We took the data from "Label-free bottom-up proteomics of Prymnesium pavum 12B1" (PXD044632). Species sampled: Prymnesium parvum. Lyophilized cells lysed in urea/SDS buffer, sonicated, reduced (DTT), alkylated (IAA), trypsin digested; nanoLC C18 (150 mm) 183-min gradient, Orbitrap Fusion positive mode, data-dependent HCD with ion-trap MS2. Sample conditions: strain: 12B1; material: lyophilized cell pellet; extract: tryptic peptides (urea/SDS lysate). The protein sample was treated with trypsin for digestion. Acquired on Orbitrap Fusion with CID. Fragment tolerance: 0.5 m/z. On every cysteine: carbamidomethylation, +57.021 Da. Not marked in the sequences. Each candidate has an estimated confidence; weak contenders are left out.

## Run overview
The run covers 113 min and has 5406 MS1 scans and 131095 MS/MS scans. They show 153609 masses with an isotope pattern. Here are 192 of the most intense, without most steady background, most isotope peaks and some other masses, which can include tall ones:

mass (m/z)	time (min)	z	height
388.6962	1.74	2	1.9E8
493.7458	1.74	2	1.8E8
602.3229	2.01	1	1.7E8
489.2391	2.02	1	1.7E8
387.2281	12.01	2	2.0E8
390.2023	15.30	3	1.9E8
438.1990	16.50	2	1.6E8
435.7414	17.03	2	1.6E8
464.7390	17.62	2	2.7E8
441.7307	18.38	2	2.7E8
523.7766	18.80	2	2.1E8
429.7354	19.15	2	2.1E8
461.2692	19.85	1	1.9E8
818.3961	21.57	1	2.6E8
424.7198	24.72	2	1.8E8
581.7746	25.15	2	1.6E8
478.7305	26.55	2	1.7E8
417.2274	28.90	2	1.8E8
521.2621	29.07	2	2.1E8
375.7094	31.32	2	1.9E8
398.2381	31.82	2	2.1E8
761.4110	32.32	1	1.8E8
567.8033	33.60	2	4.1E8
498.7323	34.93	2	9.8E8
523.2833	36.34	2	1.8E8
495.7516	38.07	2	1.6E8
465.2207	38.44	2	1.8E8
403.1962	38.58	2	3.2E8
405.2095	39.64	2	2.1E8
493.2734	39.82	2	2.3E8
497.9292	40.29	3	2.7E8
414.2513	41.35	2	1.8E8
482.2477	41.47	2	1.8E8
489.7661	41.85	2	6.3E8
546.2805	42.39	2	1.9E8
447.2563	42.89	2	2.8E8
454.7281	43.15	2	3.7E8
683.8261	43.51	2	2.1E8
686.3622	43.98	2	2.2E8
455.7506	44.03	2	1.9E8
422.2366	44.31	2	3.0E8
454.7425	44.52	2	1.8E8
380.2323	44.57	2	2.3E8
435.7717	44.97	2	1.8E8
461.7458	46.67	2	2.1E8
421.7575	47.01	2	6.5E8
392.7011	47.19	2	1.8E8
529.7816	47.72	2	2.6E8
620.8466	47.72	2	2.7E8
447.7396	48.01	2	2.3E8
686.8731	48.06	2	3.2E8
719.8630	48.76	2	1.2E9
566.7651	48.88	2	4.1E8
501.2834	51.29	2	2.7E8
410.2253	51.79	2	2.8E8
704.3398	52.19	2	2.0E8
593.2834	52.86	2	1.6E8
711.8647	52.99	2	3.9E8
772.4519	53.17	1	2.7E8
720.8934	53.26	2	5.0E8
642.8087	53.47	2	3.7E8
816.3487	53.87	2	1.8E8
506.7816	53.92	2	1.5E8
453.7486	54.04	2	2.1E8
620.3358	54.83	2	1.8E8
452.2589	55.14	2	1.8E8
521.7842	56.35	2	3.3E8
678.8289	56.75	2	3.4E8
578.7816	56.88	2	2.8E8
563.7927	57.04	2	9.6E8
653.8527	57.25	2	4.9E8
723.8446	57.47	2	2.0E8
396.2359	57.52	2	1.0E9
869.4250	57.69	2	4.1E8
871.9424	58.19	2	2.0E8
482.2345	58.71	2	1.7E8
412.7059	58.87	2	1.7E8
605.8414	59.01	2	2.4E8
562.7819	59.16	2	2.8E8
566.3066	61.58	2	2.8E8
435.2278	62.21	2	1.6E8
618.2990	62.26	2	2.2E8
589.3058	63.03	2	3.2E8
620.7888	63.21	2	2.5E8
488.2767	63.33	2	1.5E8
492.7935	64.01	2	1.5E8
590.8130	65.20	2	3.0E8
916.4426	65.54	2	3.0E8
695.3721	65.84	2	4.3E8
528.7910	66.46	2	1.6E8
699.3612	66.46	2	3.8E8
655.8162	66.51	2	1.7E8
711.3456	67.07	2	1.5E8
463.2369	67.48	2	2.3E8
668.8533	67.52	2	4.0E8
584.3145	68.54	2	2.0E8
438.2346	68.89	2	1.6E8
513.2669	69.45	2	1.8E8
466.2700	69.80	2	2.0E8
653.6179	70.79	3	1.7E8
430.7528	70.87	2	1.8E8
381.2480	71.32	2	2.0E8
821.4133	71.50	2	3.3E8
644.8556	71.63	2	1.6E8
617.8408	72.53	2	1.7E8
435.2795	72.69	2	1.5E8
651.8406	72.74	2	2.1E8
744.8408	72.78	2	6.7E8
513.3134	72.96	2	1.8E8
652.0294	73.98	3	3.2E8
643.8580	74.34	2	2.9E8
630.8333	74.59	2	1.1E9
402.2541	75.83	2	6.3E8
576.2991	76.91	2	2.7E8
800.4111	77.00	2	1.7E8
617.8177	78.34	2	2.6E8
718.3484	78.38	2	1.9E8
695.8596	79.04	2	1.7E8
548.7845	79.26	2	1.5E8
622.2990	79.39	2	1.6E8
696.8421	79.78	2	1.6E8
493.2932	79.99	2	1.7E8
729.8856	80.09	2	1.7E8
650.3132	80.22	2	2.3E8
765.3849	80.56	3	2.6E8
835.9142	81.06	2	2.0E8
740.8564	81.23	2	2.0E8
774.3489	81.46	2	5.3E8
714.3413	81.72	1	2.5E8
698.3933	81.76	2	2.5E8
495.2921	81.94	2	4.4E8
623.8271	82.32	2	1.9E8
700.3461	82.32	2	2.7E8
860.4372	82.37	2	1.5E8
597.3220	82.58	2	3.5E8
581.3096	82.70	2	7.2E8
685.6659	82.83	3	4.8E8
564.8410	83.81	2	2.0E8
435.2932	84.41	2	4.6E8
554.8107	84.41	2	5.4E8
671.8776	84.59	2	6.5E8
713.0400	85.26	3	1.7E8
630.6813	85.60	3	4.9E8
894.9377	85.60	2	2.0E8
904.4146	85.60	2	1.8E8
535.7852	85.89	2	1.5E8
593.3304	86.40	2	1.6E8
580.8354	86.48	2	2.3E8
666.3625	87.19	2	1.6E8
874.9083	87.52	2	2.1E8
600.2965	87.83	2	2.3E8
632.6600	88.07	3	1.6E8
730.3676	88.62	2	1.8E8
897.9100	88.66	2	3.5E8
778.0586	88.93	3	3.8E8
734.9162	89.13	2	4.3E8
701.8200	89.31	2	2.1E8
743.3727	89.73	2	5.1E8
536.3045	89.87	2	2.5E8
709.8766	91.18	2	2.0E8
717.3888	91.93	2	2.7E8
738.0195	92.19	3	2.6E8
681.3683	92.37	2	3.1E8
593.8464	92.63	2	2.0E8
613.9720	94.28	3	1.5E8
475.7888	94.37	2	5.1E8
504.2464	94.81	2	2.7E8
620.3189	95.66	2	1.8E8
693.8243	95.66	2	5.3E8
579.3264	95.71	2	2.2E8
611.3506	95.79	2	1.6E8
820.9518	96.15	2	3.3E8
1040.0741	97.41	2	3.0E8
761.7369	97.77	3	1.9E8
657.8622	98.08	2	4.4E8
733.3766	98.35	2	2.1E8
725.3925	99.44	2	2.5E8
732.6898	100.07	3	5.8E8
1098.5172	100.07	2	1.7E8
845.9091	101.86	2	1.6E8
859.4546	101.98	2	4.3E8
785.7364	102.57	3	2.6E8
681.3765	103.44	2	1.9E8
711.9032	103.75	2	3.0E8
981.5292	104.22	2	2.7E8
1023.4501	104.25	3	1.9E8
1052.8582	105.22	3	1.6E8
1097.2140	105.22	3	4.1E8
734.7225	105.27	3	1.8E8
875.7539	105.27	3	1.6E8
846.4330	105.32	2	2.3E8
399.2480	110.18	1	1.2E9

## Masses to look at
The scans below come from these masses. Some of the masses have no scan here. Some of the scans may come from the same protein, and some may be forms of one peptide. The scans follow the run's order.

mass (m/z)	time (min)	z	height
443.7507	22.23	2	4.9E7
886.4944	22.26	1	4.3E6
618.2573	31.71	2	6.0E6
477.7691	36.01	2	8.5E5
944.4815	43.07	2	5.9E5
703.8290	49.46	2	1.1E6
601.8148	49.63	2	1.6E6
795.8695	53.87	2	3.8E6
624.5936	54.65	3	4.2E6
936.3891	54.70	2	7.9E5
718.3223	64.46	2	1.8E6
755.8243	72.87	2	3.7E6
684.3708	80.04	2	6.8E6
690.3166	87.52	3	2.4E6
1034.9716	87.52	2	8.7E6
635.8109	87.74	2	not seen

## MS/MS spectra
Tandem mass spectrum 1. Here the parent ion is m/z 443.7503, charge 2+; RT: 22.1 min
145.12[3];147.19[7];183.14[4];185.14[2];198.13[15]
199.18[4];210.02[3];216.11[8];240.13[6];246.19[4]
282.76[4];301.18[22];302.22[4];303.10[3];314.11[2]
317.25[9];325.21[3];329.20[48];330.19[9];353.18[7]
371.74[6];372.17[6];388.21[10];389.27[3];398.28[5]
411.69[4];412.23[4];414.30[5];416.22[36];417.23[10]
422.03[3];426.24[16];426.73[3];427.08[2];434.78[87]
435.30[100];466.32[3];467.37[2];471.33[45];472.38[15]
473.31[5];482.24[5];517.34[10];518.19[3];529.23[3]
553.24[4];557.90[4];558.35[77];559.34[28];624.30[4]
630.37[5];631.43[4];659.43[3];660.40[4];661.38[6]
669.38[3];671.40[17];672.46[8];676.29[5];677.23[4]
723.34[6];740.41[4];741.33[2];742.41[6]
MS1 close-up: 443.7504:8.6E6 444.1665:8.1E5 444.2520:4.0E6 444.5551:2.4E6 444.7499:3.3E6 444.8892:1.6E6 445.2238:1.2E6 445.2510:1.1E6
Proposed sequence: GSAISGPVAK
Confidence: 99%
Labelled peaks: b2 145.12; y1 147.19; b3-H2O 198.13; b3 216.11; a4 301.18; y3 317.25; b4 329.20; a5 388.21; b5-H2O 398.28; y4 414.30; b5 416.22; b5 13C 417.23; precursor-H2O 2+ 434.78; y5 471.33; y5 13C 472.38; y6 558.35; y6 13C 559.34; b8 669.38; y7 671.40; y7 13C 672.46; b9 740.41; y8 742.41

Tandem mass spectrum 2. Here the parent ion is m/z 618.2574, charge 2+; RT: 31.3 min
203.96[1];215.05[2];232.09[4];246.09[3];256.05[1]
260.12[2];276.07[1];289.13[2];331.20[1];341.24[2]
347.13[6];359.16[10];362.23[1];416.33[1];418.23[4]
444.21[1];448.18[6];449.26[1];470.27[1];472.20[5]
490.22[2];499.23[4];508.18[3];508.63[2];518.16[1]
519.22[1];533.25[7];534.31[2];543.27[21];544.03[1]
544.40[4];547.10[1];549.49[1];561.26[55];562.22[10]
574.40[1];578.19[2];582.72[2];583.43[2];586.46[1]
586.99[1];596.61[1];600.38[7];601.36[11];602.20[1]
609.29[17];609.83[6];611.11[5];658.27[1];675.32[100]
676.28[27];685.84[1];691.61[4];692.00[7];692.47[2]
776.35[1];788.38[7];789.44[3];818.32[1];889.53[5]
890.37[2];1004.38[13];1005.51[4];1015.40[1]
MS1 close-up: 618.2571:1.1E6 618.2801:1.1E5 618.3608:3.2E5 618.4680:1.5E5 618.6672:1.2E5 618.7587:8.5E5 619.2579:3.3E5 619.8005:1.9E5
Proposed sequence: ACDTLPCENR
Confidence: 99%
Labelled peaks: b2-NH3 215.05; b2 232.09; b3 347.13; y3 418.23; b4 448.18; b4 13C 449.26; a5 533.25; b5-H2O 543.27; b5 561.26; b5 13C 562.22; y9 2+ 582.72; precursor-H2O 2+ 609.29; y5 675.32; y5 13C 676.28; y6 788.38; y6 13C 789.44; y7 889.53; y7 13C 890.37; y8 1004.38; y8 13C 1005.51

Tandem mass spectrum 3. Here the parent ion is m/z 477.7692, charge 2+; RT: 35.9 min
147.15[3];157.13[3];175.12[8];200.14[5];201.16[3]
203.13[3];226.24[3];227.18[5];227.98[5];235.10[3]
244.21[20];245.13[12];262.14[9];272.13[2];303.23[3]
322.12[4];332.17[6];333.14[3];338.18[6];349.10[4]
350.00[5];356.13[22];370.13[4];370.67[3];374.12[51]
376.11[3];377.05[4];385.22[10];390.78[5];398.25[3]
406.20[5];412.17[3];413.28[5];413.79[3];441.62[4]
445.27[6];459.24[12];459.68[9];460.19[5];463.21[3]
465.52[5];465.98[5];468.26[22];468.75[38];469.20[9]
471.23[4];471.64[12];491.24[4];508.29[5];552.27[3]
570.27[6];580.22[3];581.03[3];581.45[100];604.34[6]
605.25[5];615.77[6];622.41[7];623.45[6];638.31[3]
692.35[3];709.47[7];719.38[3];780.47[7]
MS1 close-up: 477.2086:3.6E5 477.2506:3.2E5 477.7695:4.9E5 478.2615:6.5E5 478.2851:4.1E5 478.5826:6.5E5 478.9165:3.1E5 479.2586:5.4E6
Proposed sequence: SSAGAPVPLR
Confidence: 99%
Labelled peaks: a2 147.15; b4 303.23; b5-H2O 356.13; b5 374.12; y3 385.22; precursor-H2O 2+ 468.75; b6 471.23; b7-H2O 552.27; b7 570.27; y5 581.45; y7 709.47

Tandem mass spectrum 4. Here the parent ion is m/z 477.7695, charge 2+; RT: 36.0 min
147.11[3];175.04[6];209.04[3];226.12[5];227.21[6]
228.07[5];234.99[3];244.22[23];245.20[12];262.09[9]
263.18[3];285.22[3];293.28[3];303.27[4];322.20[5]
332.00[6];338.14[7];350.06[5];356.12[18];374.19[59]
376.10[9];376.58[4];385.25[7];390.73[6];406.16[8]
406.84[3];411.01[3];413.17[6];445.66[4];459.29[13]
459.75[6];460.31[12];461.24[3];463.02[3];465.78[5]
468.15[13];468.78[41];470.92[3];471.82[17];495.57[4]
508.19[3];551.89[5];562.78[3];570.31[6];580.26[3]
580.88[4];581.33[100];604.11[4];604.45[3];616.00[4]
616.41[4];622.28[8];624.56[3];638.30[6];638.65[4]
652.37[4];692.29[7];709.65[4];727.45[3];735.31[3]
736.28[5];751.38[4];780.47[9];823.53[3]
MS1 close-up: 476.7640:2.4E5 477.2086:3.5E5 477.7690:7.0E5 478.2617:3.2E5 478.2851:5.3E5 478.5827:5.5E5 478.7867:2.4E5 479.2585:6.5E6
The same precursor as scan 3 and at about the same time. Recurring here: scan 3's b4, b5, b7, y3 and y5.
Proposed sequence: SSAGAPVPLR
Confidence: 99%
Labelled peaks: a2 147.11; b4 303.27; b5-H2O 356.12; b5 374.19; y3 385.25; precursor-H2O 2+ 468.78; b7 570.31; y5 581.33; y6 652.37; y8 780.47

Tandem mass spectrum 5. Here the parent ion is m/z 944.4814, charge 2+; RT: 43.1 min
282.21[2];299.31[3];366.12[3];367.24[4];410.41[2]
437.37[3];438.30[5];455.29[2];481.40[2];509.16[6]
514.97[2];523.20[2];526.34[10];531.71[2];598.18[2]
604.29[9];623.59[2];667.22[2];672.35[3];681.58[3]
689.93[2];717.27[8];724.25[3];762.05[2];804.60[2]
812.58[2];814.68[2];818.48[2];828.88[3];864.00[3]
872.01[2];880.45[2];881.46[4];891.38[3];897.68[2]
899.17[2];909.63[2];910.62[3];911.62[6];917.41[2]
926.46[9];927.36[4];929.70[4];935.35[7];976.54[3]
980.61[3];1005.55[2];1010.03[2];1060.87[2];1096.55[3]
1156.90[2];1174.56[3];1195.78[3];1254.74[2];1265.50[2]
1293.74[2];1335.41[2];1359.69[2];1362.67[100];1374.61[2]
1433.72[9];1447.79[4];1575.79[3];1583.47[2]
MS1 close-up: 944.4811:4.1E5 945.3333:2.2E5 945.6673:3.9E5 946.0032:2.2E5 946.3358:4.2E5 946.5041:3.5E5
Proposed sequence: QLAAAAPPTSTSSTPTTTGK
Confidence: 90%
Labelled peaks: b4-H2O 366.12; b4-NH3 367.24; b5-H2O 437.37; b5-NH3 438.30; b5 455.29; b6-NH3 509.16; b6 526.34; y6 604.29; y15 2+ 717.27; b10-NH3 891.38; y10 980.61; b12 1096.55; y14 1362.67; y15 1433.72; y17 1575.79

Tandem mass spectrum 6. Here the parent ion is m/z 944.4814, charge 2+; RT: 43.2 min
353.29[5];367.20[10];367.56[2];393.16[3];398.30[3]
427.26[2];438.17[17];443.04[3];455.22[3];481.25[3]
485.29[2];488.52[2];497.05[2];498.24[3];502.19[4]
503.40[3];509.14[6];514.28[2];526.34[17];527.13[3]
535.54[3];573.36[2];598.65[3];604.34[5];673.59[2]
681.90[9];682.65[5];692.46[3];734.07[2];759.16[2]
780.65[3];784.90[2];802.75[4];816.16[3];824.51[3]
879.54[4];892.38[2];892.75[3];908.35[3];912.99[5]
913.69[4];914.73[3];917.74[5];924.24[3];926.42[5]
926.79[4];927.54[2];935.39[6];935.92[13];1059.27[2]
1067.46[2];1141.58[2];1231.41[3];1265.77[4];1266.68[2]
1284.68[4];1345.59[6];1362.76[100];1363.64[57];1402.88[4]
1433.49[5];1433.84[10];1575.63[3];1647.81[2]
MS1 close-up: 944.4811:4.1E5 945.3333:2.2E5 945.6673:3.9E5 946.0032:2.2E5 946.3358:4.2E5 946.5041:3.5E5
Same precursor as scan 5 and at about the same time. The peaks in common include scan 5's b5, b6, y6, y14 and y15.
Proposed sequence: QLAAAAPPTSTSSTPTTTGK
Confidence: 90%
Labelled peaks: b4-NH3 367.20; a5 427.26; b5-NH3 438.17; b5 455.22; b6 526.34; y6 604.34; y14 2+ 681.90; a8 692.46; y9 879.54; y13 1265.77; b14 1284.68; y14 1362.76; y14 13C 1363.64; y15 1433.84

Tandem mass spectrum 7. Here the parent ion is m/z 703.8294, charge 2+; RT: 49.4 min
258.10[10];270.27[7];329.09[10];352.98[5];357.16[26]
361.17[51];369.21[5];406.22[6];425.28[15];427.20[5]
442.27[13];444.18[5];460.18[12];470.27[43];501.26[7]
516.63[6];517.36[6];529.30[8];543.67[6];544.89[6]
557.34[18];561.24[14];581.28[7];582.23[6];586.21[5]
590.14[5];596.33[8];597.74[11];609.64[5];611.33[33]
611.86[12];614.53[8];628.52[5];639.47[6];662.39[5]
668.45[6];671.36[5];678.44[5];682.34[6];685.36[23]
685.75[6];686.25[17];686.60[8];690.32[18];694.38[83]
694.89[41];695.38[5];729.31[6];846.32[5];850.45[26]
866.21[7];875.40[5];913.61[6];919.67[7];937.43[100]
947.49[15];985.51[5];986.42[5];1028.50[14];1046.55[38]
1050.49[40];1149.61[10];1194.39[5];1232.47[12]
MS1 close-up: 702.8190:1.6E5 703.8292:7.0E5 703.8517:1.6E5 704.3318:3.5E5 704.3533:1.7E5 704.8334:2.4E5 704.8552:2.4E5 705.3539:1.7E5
Proposed sequence: GAEVISCETVGER
Confidence: 99%
Labelled peaks: b3 258.10; a4 329.09; b4 357.16; y3 361.17; a5 or y4-H2O 442.27; y4 460.18; b5 470.27; a6 529.30; b6 557.34; y5 561.24; y6 690.32; precursor-H2O 2+ 694.38; b8 846.32; y7 850.45; y8 937.43; b9 947.49; b10-H2O 1028.50; b10 1046.55; y9 1050.49; y10 1149.61; b12 1232.47

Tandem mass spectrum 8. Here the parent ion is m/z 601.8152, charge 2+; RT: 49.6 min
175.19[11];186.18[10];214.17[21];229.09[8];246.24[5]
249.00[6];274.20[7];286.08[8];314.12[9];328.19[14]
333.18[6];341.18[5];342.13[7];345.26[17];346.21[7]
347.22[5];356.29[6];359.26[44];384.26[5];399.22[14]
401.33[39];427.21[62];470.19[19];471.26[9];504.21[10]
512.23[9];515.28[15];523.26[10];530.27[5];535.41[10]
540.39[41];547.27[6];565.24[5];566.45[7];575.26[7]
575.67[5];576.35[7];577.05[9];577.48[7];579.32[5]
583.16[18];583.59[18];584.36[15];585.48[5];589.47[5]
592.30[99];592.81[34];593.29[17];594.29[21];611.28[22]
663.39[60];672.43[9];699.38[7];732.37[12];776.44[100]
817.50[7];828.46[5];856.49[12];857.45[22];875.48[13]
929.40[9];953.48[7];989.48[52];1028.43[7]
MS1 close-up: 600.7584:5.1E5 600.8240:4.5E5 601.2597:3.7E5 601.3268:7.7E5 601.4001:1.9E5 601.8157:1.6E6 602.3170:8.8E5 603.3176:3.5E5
Proposed sequence: NVNVIAGCTVR
Confidence: 99%
Labelled peaks: y1 175.19; a2 186.18; b2 214.17; y2 274.20; b3 328.19; a4 399.22; b4 427.21; b5-NH3 523.26; y4 535.41; b5 540.39; y5-NH3 575.26; y5 592.30; precursor-H2O 2+ 592.81; b6-NH3 594.29; b6 611.28; y6 663.39; y7 776.44; b8 828.46; y8-H2O 857.45; y8 875.48; b9 929.40; y9 989.48; b10 1028.43

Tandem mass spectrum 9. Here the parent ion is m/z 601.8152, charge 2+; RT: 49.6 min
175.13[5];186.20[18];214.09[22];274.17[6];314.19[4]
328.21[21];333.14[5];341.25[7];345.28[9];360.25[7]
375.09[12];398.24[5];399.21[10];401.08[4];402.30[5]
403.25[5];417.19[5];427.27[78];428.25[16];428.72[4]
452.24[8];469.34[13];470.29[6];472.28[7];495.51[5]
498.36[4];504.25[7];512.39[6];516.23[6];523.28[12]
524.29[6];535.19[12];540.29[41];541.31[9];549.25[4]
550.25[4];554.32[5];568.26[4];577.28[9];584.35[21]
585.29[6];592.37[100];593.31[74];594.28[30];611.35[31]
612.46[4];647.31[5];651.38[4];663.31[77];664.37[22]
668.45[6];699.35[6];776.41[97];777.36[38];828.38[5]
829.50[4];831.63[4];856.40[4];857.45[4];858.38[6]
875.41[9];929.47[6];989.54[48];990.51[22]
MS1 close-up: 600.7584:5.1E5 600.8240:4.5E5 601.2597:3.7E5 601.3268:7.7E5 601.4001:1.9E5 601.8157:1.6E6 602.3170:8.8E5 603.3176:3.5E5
Same precursor as scan 8 and at about the same time. Shared peaks include that scan's y1, y2, y4, y5, y6, y7, y8 and y9.
Proposed sequence: NVNVIAGCTVR
Confidence: 99%
Labelled peaks: y1 175.13; a2 186.20; b2 214.09; y2 274.17; b3 328.21; y3 375.09; a4 399.21; b4 427.27; b4 13C 428.25; b5-NH3 523.28; y4 535.19; b5 540.29; b5 13C 541.31; y5 592.37; b6 611.35; b6 13C 612.46; b7-NH3 651.38; y6 663.31; y6 13C 664.37; b7 668.45; y7 776.41; y7 13C 777.36; b8 828.38; y8-H2O 857.45; y8-NH3 858.38; y8 875.41; b9 929.47; y9 989.54; y9 13C 990.51

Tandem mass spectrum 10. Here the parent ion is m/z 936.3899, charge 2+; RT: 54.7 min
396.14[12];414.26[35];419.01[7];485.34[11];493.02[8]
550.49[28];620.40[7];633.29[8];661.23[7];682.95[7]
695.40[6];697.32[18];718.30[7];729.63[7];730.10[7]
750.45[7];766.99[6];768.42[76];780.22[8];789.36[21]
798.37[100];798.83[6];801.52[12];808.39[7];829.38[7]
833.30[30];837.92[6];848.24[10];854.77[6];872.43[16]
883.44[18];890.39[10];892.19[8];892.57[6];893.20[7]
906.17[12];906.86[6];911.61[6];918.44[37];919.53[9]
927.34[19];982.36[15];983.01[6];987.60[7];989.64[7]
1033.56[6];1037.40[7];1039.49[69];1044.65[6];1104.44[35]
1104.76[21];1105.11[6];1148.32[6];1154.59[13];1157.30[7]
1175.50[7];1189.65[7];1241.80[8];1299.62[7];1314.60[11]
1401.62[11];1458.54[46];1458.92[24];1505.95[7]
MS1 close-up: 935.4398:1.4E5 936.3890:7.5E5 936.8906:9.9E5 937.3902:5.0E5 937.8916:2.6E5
Proposed sequence: YLHGSCDGVDAGFGCTR
Confidence: 99%
Labelled peaks: b3-H2O 396.14; b3 414.26; y6 697.32; b6 718.30; y7-H2O 750.45; y7 768.42; y15-H2O 2+ 789.36; y15 2+ 798.37; b7 833.30; b8-H2O 872.43; y8 883.44; b8 890.39; precursor-H2O 2+ 927.34; y9 982.36; y10 1039.49; b10 1104.44; y11 1154.59; b11 1175.50; y12 1314.60; y13 1401.62; y14 1458.54

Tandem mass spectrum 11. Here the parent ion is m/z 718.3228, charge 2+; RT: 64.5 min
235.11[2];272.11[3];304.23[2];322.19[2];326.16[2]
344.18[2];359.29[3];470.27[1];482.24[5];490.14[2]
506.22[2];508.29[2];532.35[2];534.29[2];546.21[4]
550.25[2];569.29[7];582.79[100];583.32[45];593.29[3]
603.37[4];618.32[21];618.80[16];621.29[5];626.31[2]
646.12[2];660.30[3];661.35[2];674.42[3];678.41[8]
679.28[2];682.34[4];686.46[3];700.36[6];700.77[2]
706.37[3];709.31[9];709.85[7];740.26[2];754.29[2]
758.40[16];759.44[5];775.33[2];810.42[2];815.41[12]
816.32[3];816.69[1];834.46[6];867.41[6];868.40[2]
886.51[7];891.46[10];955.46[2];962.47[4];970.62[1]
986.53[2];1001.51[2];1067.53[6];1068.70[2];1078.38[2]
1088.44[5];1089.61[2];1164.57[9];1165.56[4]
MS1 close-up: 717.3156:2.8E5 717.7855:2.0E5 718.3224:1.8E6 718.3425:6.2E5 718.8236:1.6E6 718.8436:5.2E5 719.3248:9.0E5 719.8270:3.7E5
Proposed sequence: AEAPPCQLSCFR
Confidence: 99%
Labelled peaks: b3 272.11; y2-H2O 304.23; y2 322.19; y3 482.24; y4 569.29; y9 2+ 582.79; y10 2+ 618.32; b6 626.31; y5 682.34; precursor-H2O 2+ 709.31; b8 867.41; b8 13C 868.40; y8 1067.53; y8 13C 1068.70; y9 1164.57; y9 13C 1165.56

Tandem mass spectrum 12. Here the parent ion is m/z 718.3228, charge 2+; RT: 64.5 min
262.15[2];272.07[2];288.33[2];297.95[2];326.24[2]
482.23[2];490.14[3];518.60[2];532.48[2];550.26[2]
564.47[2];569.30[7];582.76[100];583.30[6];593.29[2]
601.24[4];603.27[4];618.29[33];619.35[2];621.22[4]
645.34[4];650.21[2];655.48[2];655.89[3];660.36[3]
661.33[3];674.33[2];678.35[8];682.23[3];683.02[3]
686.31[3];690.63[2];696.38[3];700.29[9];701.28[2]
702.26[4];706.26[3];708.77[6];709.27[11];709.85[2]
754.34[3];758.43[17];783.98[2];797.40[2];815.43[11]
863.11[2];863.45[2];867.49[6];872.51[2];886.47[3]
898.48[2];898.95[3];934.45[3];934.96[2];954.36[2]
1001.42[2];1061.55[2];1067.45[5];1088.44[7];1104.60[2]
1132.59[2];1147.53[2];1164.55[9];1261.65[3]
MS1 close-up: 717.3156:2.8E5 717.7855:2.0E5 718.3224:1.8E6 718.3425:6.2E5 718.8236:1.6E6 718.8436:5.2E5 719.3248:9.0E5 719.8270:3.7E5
Same precursor as scan 11 and at about the same time. Recurring here: scan 11's b8, y3, y4, y5, y8, y9, y9 2+ and y10 2+.
Proposed sequence: AEAPPCQLSCFR
Confidence: 99%
Labelled peaks: b3 272.07; y3 482.23; y4 569.30; y9 2+ 582.76; y10 2+ 618.29; y5 682.23; precursor-H2O 2+ 709.27; b7 754.34; b8 867.49; b9 954.36; y8 1067.45; y9 1164.55; b11 1261.65

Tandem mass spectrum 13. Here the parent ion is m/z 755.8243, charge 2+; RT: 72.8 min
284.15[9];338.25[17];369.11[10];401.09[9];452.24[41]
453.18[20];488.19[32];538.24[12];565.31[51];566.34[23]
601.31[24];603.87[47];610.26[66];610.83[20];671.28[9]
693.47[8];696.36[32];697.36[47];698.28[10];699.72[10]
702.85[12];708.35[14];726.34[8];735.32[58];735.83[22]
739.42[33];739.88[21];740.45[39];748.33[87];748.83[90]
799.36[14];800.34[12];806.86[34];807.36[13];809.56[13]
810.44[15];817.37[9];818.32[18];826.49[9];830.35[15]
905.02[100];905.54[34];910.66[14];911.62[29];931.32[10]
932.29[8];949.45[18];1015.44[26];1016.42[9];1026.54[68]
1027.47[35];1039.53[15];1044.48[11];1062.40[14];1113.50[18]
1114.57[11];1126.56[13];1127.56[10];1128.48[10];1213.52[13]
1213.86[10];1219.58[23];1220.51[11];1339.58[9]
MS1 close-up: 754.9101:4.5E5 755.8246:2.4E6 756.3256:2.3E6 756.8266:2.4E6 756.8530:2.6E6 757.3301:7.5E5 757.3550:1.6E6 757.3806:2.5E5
Proposed sequence: unidentified

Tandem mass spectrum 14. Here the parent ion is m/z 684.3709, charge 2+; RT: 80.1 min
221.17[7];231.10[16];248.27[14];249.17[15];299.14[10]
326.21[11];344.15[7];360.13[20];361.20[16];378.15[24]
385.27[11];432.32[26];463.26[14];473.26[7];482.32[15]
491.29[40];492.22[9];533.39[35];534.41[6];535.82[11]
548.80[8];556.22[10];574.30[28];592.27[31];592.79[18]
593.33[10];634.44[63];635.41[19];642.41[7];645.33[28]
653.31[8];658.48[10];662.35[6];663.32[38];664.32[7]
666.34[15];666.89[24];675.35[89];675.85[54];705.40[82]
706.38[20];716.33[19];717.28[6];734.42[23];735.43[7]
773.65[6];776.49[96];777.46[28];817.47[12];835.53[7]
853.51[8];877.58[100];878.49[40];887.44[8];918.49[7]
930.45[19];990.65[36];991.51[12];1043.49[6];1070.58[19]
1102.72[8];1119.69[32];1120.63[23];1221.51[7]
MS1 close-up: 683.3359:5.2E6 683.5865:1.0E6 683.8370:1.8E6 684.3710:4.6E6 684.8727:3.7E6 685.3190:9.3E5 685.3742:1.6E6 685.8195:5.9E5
Proposed sequence: FTELTAATTALTK
Confidence: 99%
Labelled peaks: a2 221.17; b2-H2O or y2-NH3 231.10; y2 248.27; b2 249.17; b3-H2O 360.13; b3 378.15; y4 432.32; a4 463.26; b4-H2O 473.26; b4 491.29; b4 13C 492.22; y5 533.39; y5 13C 534.41; b5-H2O 574.30; b5 592.27; y6 634.44; y6 13C 635.41; b6-H2O 645.33; b6 663.32; b6 13C 664.32; precursor-H2O 2+ 675.35; y7 705.40; y7 13C 706.38; b7-H2O 716.33; b7-H2O 13C 717.28; b7 734.42; b7 13C 735.43; y8 776.49; y8 13C 777.46; b8-H2O 817.47; b8 835.53; y9 877.58; y9 13C 878.49; b9-H2O 918.49; y10 990.65; y10 13C 991.51; y11-NH3 or b11-H2O 1102.72; y11 1119.69; b11 1120.63

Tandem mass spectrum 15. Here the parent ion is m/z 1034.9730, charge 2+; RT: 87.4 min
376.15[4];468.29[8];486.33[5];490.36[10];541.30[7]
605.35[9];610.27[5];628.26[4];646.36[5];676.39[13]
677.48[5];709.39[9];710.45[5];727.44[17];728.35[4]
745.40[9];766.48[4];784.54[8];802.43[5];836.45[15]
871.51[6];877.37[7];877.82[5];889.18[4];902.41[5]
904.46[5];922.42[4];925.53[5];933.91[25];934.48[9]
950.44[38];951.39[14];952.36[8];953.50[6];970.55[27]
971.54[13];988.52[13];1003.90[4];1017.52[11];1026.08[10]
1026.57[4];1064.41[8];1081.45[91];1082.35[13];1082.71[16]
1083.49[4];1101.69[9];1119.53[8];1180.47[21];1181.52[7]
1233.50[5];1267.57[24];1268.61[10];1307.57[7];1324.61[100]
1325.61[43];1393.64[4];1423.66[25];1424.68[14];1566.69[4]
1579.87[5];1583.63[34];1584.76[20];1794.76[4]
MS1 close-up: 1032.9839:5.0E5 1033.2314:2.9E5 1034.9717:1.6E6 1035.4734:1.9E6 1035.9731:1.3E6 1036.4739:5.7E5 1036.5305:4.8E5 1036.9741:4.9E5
Proposed sequence: TTLGLCVGSVMNCADNTGAK
Confidence: 99%
Labelled peaks: y4 376.15; b5-H2O 468.29; b5 486.33; y5 490.36; y10 2+ 541.30; y6 605.35; b6-H2O 628.26; b6 646.36; y7 676.39; y7 13C 677.48; b7-H2O 727.44; b7 745.40; b8-H2O 784.54; b8 802.43; y8 836.45; b9-H2O 871.51; y17 2+ 877.37; y18 2+ 933.91; y9 950.44; y9 13C 951.39; b10-H2O 970.55; b10-H2O 13C 971.54; b10 988.52; precursor-H2O 2+ 1026.08; y10-NH3 1064.41; y10 1081.45; y10 13C 1082.35; b11-H2O 1101.69; b11 1119.53; y11 1180.47; y11 13C 1181.52; b12 1233.50; y12 1267.57; y12 13C 1268.61; y13-NH3 1307.57; y13 1324.61; y13 13C 1325.61; b13 1393.64; y14 1423.66; y14 13C 1424.68; y15-NH3 1566.69; b15 1579.87; y15 1583.63; y15 13C 1584.76; b17 1794.76

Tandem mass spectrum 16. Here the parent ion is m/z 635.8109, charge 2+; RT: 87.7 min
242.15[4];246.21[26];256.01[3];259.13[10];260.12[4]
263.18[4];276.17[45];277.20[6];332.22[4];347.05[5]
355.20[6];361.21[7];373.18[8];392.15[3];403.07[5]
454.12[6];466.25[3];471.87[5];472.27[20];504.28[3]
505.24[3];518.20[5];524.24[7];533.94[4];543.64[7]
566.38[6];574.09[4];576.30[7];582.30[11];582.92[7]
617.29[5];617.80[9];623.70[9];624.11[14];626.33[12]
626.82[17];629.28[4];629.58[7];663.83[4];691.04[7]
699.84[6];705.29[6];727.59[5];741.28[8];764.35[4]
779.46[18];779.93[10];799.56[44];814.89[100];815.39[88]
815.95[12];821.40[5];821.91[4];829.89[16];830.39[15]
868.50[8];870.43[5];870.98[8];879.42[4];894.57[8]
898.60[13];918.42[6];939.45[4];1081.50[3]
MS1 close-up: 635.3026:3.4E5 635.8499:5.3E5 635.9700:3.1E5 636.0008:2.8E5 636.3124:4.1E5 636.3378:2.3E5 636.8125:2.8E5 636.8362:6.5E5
Proposed sequence: ALFAYESQWR
Confidence: 90%
Labelled peaks: b3 332.22; y2 361.21; y3-NH3 472.27; b5 566.38; y4 576.30; precursor-H2O 2+ 626.82; y5 705.29; b7-H2O 764.35; y6 868.50; y7 939.45

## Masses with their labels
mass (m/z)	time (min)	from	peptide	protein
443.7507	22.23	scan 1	GSAISGPVAK	60S ribosomal protein L23 (A0AB34JNN7)
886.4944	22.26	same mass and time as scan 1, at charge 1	GSAISGPVAK	60S ribosomal protein L23 (A0AB34JNN7)
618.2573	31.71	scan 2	ACDTLPCENR	ShK domain-containing protein (A0AB34JGU2)
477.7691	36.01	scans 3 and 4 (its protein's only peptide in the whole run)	SSAGAPVPLR	Uncharacterized protein (A0AB34J5F7) (rests on one peptide)
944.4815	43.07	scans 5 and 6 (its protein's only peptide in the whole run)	QLAAAAPPTSTSSTPTTTGK	Formin-like protein (A0AB34KBQ9) (rests on one peptide)
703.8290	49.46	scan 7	GAEVISCETVGER	FAD-binding domain-containing protein (A0AB34IMQ2)
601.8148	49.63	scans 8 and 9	NVNVIAGCTVR	ShK domain-containing protein (A0AB34JGU2)
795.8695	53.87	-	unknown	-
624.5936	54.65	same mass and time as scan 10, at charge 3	YLHGSCDGVDAGFGCTR	ShK domain-containing protein (A0AB34JGU2)
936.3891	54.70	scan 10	YLHGSCDGVDAGFGCTR	ShK domain-containing protein (A0AB34JGU2)
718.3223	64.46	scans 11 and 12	AEAPPCQLSCFR	Uncharacterized protein (A0AB34JRI4)
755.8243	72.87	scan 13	unknown	-
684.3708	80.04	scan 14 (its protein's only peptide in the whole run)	FTELTAATTALTK	Uncharacterized protein (A0AB34IJ75) (rests on one peptide)
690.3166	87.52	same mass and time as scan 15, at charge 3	TTLGLCVGSVMNCADNTGAK	60S ribosomal protein L23 (A0AB34JNN7)
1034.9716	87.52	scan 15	TTLGLCVGSVMNCADNTGAK	60S ribosomal protein L23 (A0AB34JNN7)
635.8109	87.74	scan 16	ALFAYESQWR	Uncharacterized protein (A0AB34JA31)

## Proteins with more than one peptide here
- Scans 1 and 15: 2 peptides of 60S ribosomal protein L23 (AB1Y20_017528, A0AB34JNN7). These scans cover residues 16-35 and 115-124 of its 141 residues.
- Scans 2, 8, 9 and 10: 3 peptides of ShK domain-containing protein (AB1Y20_021899, A0AB34JGU2). These scans cover residues 51-60, 463-473 and 485-501 of its 590 residues.